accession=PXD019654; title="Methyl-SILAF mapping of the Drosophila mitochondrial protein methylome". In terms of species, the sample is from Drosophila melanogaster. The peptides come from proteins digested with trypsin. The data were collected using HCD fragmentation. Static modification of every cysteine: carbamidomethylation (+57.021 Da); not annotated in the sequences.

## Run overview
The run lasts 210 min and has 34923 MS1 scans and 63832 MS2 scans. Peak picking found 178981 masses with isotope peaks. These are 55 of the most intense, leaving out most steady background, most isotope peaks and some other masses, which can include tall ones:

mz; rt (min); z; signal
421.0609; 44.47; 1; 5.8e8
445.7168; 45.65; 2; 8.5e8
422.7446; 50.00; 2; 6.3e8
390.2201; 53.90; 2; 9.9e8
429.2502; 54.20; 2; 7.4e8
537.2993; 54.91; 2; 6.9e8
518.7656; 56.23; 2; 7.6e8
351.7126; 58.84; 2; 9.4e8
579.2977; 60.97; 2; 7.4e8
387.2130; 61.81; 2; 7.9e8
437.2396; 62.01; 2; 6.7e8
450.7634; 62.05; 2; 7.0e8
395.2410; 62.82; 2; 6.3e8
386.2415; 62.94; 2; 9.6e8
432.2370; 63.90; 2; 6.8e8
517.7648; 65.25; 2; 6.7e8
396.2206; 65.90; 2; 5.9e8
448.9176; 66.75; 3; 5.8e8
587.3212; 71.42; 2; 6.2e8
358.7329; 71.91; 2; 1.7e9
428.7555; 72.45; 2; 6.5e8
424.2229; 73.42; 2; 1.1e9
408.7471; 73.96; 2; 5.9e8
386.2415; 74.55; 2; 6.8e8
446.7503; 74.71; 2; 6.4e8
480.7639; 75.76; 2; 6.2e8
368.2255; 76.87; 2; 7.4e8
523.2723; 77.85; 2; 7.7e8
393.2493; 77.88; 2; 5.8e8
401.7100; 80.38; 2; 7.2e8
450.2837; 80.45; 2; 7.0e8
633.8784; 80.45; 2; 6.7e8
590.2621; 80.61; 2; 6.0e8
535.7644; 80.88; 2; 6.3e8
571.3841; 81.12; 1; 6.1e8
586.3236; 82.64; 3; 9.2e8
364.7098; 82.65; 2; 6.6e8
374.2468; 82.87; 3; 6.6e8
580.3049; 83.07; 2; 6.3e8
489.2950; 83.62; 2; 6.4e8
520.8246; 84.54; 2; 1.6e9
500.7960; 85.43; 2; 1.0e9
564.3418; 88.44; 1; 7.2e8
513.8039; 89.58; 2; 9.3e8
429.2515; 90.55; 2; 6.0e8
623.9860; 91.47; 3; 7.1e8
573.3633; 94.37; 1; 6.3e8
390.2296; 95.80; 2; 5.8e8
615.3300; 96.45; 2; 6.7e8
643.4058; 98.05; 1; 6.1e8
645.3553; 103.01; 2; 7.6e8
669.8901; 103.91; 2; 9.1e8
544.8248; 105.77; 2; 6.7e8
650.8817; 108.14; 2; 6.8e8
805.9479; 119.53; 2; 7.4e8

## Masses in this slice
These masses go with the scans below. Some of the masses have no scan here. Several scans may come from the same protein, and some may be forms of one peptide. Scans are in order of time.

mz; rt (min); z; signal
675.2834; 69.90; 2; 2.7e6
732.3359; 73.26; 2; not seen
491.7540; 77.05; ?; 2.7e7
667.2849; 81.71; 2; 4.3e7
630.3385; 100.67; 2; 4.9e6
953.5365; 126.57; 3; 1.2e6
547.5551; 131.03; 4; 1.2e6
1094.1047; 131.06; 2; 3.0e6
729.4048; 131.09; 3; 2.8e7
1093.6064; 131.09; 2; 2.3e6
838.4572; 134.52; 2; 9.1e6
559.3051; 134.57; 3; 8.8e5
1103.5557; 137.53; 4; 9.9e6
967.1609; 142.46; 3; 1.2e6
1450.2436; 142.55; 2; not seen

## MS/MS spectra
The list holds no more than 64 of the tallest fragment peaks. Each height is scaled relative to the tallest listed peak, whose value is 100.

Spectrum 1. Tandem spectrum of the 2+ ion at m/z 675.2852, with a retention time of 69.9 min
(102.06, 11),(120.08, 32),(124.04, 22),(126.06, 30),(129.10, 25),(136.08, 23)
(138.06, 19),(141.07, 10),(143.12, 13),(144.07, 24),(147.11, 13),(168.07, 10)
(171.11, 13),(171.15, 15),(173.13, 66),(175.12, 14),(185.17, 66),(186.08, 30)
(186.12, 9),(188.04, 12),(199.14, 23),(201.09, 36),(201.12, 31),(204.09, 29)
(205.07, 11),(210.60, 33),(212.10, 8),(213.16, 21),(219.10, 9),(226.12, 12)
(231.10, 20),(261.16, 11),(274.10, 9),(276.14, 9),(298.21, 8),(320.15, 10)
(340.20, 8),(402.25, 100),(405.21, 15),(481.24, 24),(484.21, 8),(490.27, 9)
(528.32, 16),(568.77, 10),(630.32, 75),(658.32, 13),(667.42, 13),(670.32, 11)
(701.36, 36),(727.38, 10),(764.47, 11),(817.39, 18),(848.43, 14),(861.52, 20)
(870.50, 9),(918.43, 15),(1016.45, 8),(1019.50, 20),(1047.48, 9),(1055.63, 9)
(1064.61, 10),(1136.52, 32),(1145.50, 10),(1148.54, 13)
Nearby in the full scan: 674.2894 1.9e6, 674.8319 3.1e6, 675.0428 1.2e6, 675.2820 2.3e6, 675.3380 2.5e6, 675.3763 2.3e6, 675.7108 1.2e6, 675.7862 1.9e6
Sequences that fit:
1. GM[+15.9949]ECEFVGYNK | very likely, 90%
From: Elongation factor Tu (mEFTu1, A1Z9E3)
Peaks accounted for: 147.11 y(1) | 261.16 y(2) | 481.24 y(4) | 727.38 y(6) | 1016.45 y(8) | 1145.50 y(9) | 205.07 b(2) | 129.10 y(1)-18 | 141.07 b(2)-64 | 102.06 imm. E | 120.08 imm. F | 136.08 imm. Y

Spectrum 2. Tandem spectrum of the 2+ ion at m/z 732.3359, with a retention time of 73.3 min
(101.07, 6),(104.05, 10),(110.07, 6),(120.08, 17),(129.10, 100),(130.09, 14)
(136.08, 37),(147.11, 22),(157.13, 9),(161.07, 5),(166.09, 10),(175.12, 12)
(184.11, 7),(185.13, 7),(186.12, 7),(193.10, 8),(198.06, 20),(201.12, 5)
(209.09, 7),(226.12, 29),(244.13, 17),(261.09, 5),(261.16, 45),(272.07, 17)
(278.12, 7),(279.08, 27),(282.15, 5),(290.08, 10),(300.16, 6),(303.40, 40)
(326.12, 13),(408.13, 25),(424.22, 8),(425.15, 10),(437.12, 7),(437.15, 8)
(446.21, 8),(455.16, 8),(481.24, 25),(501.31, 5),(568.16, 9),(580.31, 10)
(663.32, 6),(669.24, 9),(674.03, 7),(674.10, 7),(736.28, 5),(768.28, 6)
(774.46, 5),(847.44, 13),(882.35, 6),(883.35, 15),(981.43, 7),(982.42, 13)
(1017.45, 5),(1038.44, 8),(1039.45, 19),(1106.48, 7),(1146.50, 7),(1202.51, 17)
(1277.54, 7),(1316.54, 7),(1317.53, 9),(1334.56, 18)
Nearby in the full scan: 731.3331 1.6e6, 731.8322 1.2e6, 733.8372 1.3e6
Sequences that fit:
1. KGMECEFVGYNK as its M+2 isotope | near certain, 99%
From: Elongation factor Tu (mEFTu1, A1Z9E3)
Peaks accounted for: 147.11 y(1) | 261.16 y(2) | 424.22 y(3) | 481.24 y(4) | 580.31 y(5) | 186.12 b(2) | 446.21 b(4) | 882.35 b(7) | 981.43 b(8) | 1038.44 b(9) | 129.10 y(1)-18 | 130.09 y(1)-17 | 244.13 y(2)-17 | 1316.54 y(11)-17 | 437.15 int. CEF | 104.05 imm. M | 120.08 imm. F | 136.08 imm. Y | 883.35 b(7) isotope | 982.42 b(8) isotope | 1039.45 b(9) isotope | 1317.53 y(11)-17 isotope

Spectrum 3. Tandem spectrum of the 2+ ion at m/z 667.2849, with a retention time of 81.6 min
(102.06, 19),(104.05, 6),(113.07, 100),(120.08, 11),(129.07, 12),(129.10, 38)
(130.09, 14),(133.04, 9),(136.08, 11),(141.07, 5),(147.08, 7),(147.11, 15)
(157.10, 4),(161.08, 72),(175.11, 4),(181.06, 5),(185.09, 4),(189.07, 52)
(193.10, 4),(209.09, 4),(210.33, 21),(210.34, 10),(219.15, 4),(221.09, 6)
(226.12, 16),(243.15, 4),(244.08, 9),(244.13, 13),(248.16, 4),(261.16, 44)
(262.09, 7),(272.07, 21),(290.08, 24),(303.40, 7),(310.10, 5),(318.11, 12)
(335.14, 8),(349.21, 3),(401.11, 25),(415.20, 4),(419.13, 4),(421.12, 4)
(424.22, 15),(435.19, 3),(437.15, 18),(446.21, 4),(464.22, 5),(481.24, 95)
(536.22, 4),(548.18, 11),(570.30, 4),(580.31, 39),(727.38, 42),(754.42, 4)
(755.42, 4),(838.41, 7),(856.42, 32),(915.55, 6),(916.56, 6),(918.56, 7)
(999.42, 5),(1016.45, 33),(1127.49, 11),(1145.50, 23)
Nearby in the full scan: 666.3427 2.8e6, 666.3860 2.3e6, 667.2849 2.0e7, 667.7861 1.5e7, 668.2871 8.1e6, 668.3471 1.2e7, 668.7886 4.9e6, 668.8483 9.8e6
Compared with scan 1, this peptide measures about 16.00 Da lighter. Shared peaks include scan 1's y(1), y(2), y(4), y(6), y(8) and y(9). Shifted by that mass: scan 1's b(2) to 189.07.
Sequences that fit:
1. GMECEFVGYNK | near certain, 99%
From: Elongation factor Tu (mEFTu1, A1Z9E3)
Peaks accounted for: 147.11 y(1) | 261.16 y(2) | 424.22 y(3) | 481.24 y(4) | 580.31 y(5) | 727.38 y(6) | 856.42 y(7) | 1016.45 y(8) | 1145.50 y(9) | 189.07 b(2) | 318.11 b(3) | 129.10 y(1)-18 | 130.09 y(1)-17 | 243.15 y(2)-18 | 244.13 y(2)-17 | 464.22 y(4)-17 | 838.41 y(7)-18 | 999.42 y(8)-17 | 1127.49 y(9)-18 | 161.08 a(2) | 157.10 int. VG | 193.10 int. GY-28 | 221.09 int. GY | 262.09 int. EC-28 | 272.07 int. EC-18 | 290.08 int. EC | 335.14 int. GYN | 401.11 int. ECE-18 | 419.13 int. ECE | 421.12 int. MEC | 437.15 int. CEF | 536.22 int. CEFV | 102.06 imm. E | 104.05 imm. M | 120.08 imm. F | 133.04 imm. C(cam) | 136.08 imm. Y

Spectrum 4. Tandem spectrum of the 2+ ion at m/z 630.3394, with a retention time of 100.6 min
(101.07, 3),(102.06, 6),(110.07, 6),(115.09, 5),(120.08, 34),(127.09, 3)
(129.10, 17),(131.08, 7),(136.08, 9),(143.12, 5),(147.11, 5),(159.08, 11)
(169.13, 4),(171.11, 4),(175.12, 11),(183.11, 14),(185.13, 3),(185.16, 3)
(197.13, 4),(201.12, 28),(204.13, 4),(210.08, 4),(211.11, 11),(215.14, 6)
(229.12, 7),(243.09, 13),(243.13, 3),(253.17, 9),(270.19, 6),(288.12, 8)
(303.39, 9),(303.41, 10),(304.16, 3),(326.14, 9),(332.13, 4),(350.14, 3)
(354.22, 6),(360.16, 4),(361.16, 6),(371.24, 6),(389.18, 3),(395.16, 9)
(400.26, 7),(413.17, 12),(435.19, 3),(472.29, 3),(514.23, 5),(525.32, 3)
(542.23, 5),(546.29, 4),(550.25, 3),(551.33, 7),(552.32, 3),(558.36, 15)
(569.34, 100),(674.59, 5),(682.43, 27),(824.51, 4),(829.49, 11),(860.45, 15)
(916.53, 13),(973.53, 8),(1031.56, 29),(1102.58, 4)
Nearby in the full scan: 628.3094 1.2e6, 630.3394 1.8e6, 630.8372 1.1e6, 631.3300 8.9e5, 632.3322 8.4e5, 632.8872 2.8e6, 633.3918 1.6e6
Sequences that fit:
1. EVDSFIPTPVR | near certain, 99%
From: Elongation factor Tu (mEFTu1, A1Z9E3)
Peaks accounted for: 175.12 y(1) | 371.24 y(3) | 472.29 y(4) | 569.34 y(5) | 682.43 y(6) | 829.49 y(7) | 916.53 y(8) | 1031.56 y(9) | 229.12 b(2) | 354.22 y(3)-17 | 551.33 y(5)-18 | 552.32 y(5)-17 | 211.11 b(2)-18 | 326.14 b(3)-18 | 413.17 b(4)-18 | 102.06 a(1) | 201.12 a(2) | 169.13 int. PV-28 | 197.13 int. PV | 332.13 int. DSF-18 | 350.14 int. DSF | 120.08 imm. F

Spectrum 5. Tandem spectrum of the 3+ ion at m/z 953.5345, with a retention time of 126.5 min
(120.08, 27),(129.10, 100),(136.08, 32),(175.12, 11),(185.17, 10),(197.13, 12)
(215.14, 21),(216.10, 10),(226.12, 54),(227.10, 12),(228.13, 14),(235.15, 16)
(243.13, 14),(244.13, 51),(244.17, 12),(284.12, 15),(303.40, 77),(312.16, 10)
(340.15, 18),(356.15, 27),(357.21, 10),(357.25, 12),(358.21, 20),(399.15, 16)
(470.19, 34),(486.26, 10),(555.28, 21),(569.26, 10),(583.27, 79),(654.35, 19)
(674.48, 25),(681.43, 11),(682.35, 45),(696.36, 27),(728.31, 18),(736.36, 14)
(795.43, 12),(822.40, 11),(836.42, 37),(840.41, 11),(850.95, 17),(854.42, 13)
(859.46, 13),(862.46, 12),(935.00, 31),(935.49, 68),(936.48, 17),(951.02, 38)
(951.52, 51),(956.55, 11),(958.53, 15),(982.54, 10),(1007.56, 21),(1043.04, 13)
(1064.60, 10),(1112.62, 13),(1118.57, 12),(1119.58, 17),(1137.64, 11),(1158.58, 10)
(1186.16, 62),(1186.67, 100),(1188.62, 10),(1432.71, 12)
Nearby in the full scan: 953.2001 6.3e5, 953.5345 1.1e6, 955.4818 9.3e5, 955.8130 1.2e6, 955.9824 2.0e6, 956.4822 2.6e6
Sequences that fit:
1. ELDKPFLLPVENVYSIPGRGTVVTGR as its M+2 isotope | toss-up, 60%
From: Elongation factor Tu (mEFTu1, A1Z9E3), if the peptide is right
Peaks accounted for: 175.12 y(1) | 951.02 y(18)^2+ | 1007.56 y(19)^2+ | 1137.64 y(21)^2+ | 1186.16 y(22)^2+ | 243.13 b(2) | 486.26 b(4) | 956.55 b(8) | 982.54 y(10)-17 | 340.15 b(3)-18 | 215.14 a(2) | 120.08 imm. F | 136.08 imm. Y | 951.52 y(18)^2+ isotope | 1186.67 y(22)^2+ isotope

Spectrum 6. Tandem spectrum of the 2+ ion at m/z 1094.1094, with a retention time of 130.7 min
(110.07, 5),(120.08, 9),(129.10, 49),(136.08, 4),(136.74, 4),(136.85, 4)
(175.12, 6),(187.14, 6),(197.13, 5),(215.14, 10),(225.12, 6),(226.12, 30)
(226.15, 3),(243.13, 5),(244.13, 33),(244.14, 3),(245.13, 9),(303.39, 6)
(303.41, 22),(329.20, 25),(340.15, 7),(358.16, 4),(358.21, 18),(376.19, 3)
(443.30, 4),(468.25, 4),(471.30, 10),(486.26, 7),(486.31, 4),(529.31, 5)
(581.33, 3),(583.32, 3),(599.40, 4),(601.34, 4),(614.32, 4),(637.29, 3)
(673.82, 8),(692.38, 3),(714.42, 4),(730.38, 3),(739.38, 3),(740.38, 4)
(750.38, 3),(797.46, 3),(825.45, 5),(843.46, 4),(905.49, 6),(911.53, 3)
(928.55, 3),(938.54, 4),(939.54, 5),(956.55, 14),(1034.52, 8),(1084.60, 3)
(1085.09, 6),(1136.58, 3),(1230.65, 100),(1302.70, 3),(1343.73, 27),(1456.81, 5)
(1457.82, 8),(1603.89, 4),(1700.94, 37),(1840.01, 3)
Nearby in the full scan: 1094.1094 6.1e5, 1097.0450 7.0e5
Sequences that fit:
1. ELDKPFLLPVENVYSIPGR as its M+1 isotope | very likely, 90%
From: Elongation factor Tu (mEFTu1, A1Z9E3)
Peaks accounted for: 175.12 y(1) | 329.20 y(3) | 529.31 y(5) | 692.38 y(6) | 905.49 y(8) | 1034.52 y(9) | 1230.65 y(11) | 1343.73 y(12) | 1456.81 y(13) | 1603.89 y(14) | 1700.94 y(15) | 243.13 b(2) | 358.16 b(3) | 486.26 b(4) | 583.32 b(5) | 730.38 b(6) | 843.46 b(7) | 956.55 b(8) | 225.12 b(2)-18 | 340.15 b(3)-18 | 468.25 b(4)-18 | 825.45 b(7)-18 | 938.54 b(8)-18 | 1840.01 b(16)-18 | 215.14 a(2) | 928.55 a(8) | 1084.60 parent-18^2+ | 1085.09 parent-17^2+ | 197.13 int. PV | 226.15 int. KP | 244.13 int. DK | 245.13 int. PF | 358.21 int. PFL | 471.30 int. PFLL | 486.31 int. KPFL | 120.08 imm. F | 136.08 imm. Y | 939.54 b(8)-18 isotope | 1457.82 y(13) isotope

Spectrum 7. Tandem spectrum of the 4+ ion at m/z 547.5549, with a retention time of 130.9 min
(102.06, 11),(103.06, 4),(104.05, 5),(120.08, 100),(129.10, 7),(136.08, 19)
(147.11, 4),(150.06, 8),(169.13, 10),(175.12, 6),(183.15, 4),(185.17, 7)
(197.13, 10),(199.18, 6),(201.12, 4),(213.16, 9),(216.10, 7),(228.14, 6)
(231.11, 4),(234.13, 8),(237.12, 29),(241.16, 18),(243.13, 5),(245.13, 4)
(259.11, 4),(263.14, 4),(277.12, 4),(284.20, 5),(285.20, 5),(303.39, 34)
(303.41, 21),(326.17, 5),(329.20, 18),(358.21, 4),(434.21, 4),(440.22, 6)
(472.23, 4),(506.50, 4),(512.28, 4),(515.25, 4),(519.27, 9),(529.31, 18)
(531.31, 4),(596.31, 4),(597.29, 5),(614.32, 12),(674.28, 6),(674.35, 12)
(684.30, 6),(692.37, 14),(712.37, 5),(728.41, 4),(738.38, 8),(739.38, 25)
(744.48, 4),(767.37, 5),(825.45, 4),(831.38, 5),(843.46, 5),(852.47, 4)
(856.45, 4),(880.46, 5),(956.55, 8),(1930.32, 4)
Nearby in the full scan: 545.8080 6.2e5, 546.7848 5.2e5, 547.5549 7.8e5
Sequences that fit:
1. ELDKPFLLPVENVYSIPGR as its M+1 isotope | very likely, 90%
From: Elongation factor Tu (mEFTu1, A1Z9E3)
Peaks accounted for: 175.12 y(1) | 329.20 y(3) | 529.31 y(5) | 692.37 y(6) | 243.13 b(2) | 843.46 b(7) | 956.55 b(8) | 712.37 b(6)-18 | 825.45 b(7)-18 | 102.06 a(1) | 326.17 int. PVE | 358.21 int. PFL | 440.22 int. PVEN | 120.08 imm. F | 136.08 imm. Y

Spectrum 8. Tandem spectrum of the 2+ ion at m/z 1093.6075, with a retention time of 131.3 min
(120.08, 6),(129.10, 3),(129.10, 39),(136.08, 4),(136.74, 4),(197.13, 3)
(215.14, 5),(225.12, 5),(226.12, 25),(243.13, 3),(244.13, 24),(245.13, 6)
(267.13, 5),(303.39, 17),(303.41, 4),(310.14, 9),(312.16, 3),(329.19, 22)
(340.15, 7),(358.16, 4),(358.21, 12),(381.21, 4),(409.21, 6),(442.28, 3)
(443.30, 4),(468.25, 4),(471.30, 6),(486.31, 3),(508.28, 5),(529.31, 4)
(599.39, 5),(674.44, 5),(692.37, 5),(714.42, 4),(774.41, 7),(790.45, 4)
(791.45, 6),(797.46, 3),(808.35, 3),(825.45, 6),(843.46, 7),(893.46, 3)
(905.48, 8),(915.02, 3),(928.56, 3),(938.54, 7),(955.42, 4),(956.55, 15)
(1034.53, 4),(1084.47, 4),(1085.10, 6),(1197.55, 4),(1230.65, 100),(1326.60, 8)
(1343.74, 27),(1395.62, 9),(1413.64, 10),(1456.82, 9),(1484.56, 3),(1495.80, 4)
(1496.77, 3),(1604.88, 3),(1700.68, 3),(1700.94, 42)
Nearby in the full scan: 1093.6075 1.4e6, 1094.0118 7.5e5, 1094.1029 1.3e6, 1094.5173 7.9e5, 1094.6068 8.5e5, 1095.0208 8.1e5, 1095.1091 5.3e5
Sequences that fit:
1. ELDKPFLLPVENVYSIPGR | very likely, 90%
From: Elongation factor Tu (mEFTu1, A1Z9E3)
Peaks accounted for: 329.19 y(3) | 442.28 y(4) | 529.31 y(5) | 692.37 y(6) | 791.45 y(7) | 905.48 y(8) | 1034.53 y(9) | 1230.65 y(11) | 1343.74 y(12) | 1456.82 y(13) | 1700.94 y(15) | 915.02 y(16)^2+ | 243.13 b(2) | 358.16 b(3) | 843.46 b(7) | 956.55 b(8) | 225.12 b(2)-18 | 340.15 b(3)-18 | 468.25 b(4)-18 | 825.45 b(7)-18 | 938.54 b(8)-18 | 215.14 a(2) | 197.13 int. PV | 244.13 int. DK | 245.13 int. PF | 358.21 int. PFL | 471.30 int. PFLL | 486.31 int. KPFL | 120.08 imm. F | 136.08 imm. Y

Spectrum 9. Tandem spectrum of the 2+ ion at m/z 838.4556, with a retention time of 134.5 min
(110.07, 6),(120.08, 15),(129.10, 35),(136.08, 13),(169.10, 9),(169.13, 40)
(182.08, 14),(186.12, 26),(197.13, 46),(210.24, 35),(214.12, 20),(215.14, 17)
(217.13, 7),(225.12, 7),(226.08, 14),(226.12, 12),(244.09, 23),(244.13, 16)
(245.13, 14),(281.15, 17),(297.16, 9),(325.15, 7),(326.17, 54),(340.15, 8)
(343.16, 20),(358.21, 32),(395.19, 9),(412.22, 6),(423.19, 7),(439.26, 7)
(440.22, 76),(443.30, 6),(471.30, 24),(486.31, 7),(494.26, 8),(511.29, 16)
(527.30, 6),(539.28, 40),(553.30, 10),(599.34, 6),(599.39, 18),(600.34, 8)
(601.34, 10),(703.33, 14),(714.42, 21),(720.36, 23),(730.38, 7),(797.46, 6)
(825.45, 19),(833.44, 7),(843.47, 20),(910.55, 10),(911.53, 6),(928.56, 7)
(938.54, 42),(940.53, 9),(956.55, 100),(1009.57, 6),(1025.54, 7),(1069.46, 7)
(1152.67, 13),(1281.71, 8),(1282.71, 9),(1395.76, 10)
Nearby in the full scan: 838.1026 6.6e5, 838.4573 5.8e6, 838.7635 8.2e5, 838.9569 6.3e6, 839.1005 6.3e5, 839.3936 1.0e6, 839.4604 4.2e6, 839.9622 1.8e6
Against scan 8, the neutral mass is about 510.30 Da lighter. Shared peaks include scan 8's b(7) and b(8). Shifted by that mass: scan 8's y(7) to 281.15 (y(2) here), y(11) to 720.36 (y(6) here), y(12) to 833.44 (y(7) here).
Sequences that fit:
1. ELDKPFLLPVENVY | near certain, 99%
From: Elongation factor Tu (mEFTu1, A1Z9E3)
Peaks accounted for: 182.08 y(1) | 281.15 y(2) | 395.19 y(3) | 720.36 y(6) | 833.44 y(7) | 730.38 b(6) | 843.47 b(7) | 956.55 b(8) | 527.30 b(9)^2+ | 1152.67 b(10) | 1281.71 b(11) | 1395.76 b(12) | 703.33 y(6)-17 | 225.12 b(2)-18 | 340.15 b(3)-18 | 825.45 b(7)-18 | 938.54 b(8)-18 | 215.14 a(2) | 325.15 int. VEN-18 | 326.17 int. PVE | 343.16 int. VEN | 358.21 int. PFL | 439.26 int. LPVE | 440.22 int. PVEN | 471.30 int. PFLL | 486.31 int. KPFL | 539.28 int. PVENV | 120.08 imm. F | 136.08 imm. Y | 1282.71 b(11) isotope

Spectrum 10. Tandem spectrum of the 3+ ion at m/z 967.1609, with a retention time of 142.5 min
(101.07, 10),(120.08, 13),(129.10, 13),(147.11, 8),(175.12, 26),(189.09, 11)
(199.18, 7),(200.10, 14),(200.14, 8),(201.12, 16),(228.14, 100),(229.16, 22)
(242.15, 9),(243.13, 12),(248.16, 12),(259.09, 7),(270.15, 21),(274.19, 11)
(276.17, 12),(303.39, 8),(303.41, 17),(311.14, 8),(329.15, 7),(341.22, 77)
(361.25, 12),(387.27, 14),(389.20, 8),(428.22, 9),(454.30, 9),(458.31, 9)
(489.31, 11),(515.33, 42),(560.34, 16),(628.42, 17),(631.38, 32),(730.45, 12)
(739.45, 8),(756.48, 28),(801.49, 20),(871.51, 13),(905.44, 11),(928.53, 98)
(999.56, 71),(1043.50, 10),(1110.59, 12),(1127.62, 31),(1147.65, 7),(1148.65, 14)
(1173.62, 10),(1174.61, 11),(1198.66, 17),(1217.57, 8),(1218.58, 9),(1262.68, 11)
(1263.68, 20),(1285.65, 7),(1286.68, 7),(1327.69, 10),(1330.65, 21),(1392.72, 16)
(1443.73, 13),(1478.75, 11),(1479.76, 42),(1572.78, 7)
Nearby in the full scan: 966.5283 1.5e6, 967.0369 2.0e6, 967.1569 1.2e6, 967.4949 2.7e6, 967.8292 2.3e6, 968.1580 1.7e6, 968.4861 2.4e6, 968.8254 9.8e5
Sequences that fit:
1. STVTGVEMFHQILEEAQAGDQLGALVR | near certain, 99%
From: Elongation factor Tu (mEFTu1, A1Z9E3)
Peaks accounted for: 175.12 y(1) | 274.19 y(2) | 387.27 y(3) | 458.31 y(4) | 515.33 y(5) | 628.42 y(6) | 756.48 y(7) | 871.51 y(8) | 928.53 y(9) | 999.56 y(10) | 1127.62 y(11) | 1198.66 y(12) | 1327.69 y(13) | 189.09 b(2) | 389.20 b(4) | 1217.57 b(11) | 1330.65 b(12) | 1443.73 b(13) | 1572.78 b(14) | 739.45 y(7)-17 | 1110.59 y(11)-17 | 270.15 b(3)-18 | 428.22 b(5)-18 | 200.10 int. AQ | 201.12 int. TV | 242.15 int. QI | 243.13 int. LE | 259.09 int. EE | 311.14 int. EAQ-18 | 329.15 int. EAQ | 341.22 int. GALV | 101.07 imm. Q | 120.08 imm. F | 1218.58 b(11) isotope

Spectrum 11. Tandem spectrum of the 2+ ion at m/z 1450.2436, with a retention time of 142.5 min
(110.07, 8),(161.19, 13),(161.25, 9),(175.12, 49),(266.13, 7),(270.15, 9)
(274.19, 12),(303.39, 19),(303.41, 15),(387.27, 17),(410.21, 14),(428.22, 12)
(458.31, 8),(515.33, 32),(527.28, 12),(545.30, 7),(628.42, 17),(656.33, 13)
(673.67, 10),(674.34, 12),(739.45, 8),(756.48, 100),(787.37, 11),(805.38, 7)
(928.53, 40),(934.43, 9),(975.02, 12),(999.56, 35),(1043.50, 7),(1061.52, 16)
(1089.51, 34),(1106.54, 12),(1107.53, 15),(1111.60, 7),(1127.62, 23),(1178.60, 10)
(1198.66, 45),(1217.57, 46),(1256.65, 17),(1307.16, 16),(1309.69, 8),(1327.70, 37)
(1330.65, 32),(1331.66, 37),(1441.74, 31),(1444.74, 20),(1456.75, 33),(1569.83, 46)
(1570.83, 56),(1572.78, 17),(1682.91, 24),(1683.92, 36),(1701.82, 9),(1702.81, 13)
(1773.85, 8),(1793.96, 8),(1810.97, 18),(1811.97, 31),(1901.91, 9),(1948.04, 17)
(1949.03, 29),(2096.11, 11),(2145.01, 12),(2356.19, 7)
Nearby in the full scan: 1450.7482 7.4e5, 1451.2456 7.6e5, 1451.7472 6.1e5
The same neutral mass as scan 10, in a different charge state and at about the same time. Shared peaks include scan 10's y(5), y(6), y(7), y(9), y(10), y(11), y(12) and y(13).
Sequences that fit:
1. STVTGVEMFHQILEEAQAGDQLGALVR | near certain, 99%
From: Elongation factor Tu (mEFTu1, A1Z9E3)
Peaks accounted for: 175.12 y(1) | 274.19 y(2) | 387.27 y(3) | 458.31 y(4) | 515.33 y(5) | 628.42 y(6) | 756.48 y(7) | 928.53 y(9) | 999.56 y(10) | 1127.62 y(11) | 1198.66 y(12) | 1327.70 y(13) | 1456.75 y(14) | 1569.83 y(15) | 1682.91 y(16) | 1810.97 y(17) | 1948.04 y(18) | 545.30 b(6) | 674.34 b(7) | 805.38 b(8) | 1089.51 b(10) | 1217.57 b(11) | 1330.65 b(12) | 1572.78 b(14) | 1701.82 b(15) | 739.45 y(7)-17 | 1309.69 y(13)-18 | 1793.96 y(17)-17 | 270.15 b(3)-18 | 428.22 b(5)-18 | 527.28 b(6)-18 | 656.33 b(7)-18 | 787.37 b(8)-18 | 934.43 b(9)-18 | 1061.52 a(10) | 266.13 int. HQ | 110.07 imm. H | 1331.66 b(12) isotope | 1570.83 y(15) isotope | 1683.92 y(16) isotope | 1702.81 b(15) isotope | 1811.97 y(17) isotope

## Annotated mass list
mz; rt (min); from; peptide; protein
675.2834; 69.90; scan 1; GM[+15.9949]ECEFVGYNK; mEFTu1
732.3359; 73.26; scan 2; KGMECEFVGYNK as its M+2 isotope; mEFTu1
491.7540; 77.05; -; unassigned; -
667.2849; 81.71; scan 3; GMECEFVGYNK; mEFTu1
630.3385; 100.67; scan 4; EVDSFIPTPVR; mEFTu1
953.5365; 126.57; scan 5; ELDKPFLLPVENVYSIPGRGTVVTGR as its M+2 isotope (uncertain); mEFTu1, if the peptide is right
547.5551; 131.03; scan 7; ELDKPFLLPVENVYSIPGR as its M+1 isotope; mEFTu1
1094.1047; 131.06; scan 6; ELDKPFLLPVENVYSIPGR as its M+1 isotope; mEFTu1
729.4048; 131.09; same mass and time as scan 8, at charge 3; ELDKPFLLPVENVYSIPGR; mEFTu1
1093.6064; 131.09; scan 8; ELDKPFLLPVENVYSIPGR; mEFTu1
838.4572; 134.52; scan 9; ELDKPFLLPVENVY; mEFTu1
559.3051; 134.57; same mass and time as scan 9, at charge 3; ELDKPFLLPVENVY; mEFTu1
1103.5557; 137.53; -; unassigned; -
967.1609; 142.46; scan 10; STVTGVEMFHQILEEAQAGDQLGALVR; mEFTu1
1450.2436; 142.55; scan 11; STVTGVEMFHQILEEAQAGDQLGALVR; mEFTu1

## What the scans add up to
- Scans 1, 2, 3, 4, 6, 7, 8, 9, 10 and 11: 6 peptides of Elongation factor Tu (mEFTu1, A1Z9E3). These scans cover residues 266-295, 310-321 and 325-351 of its 489 residues. Scan 5 may belong here too.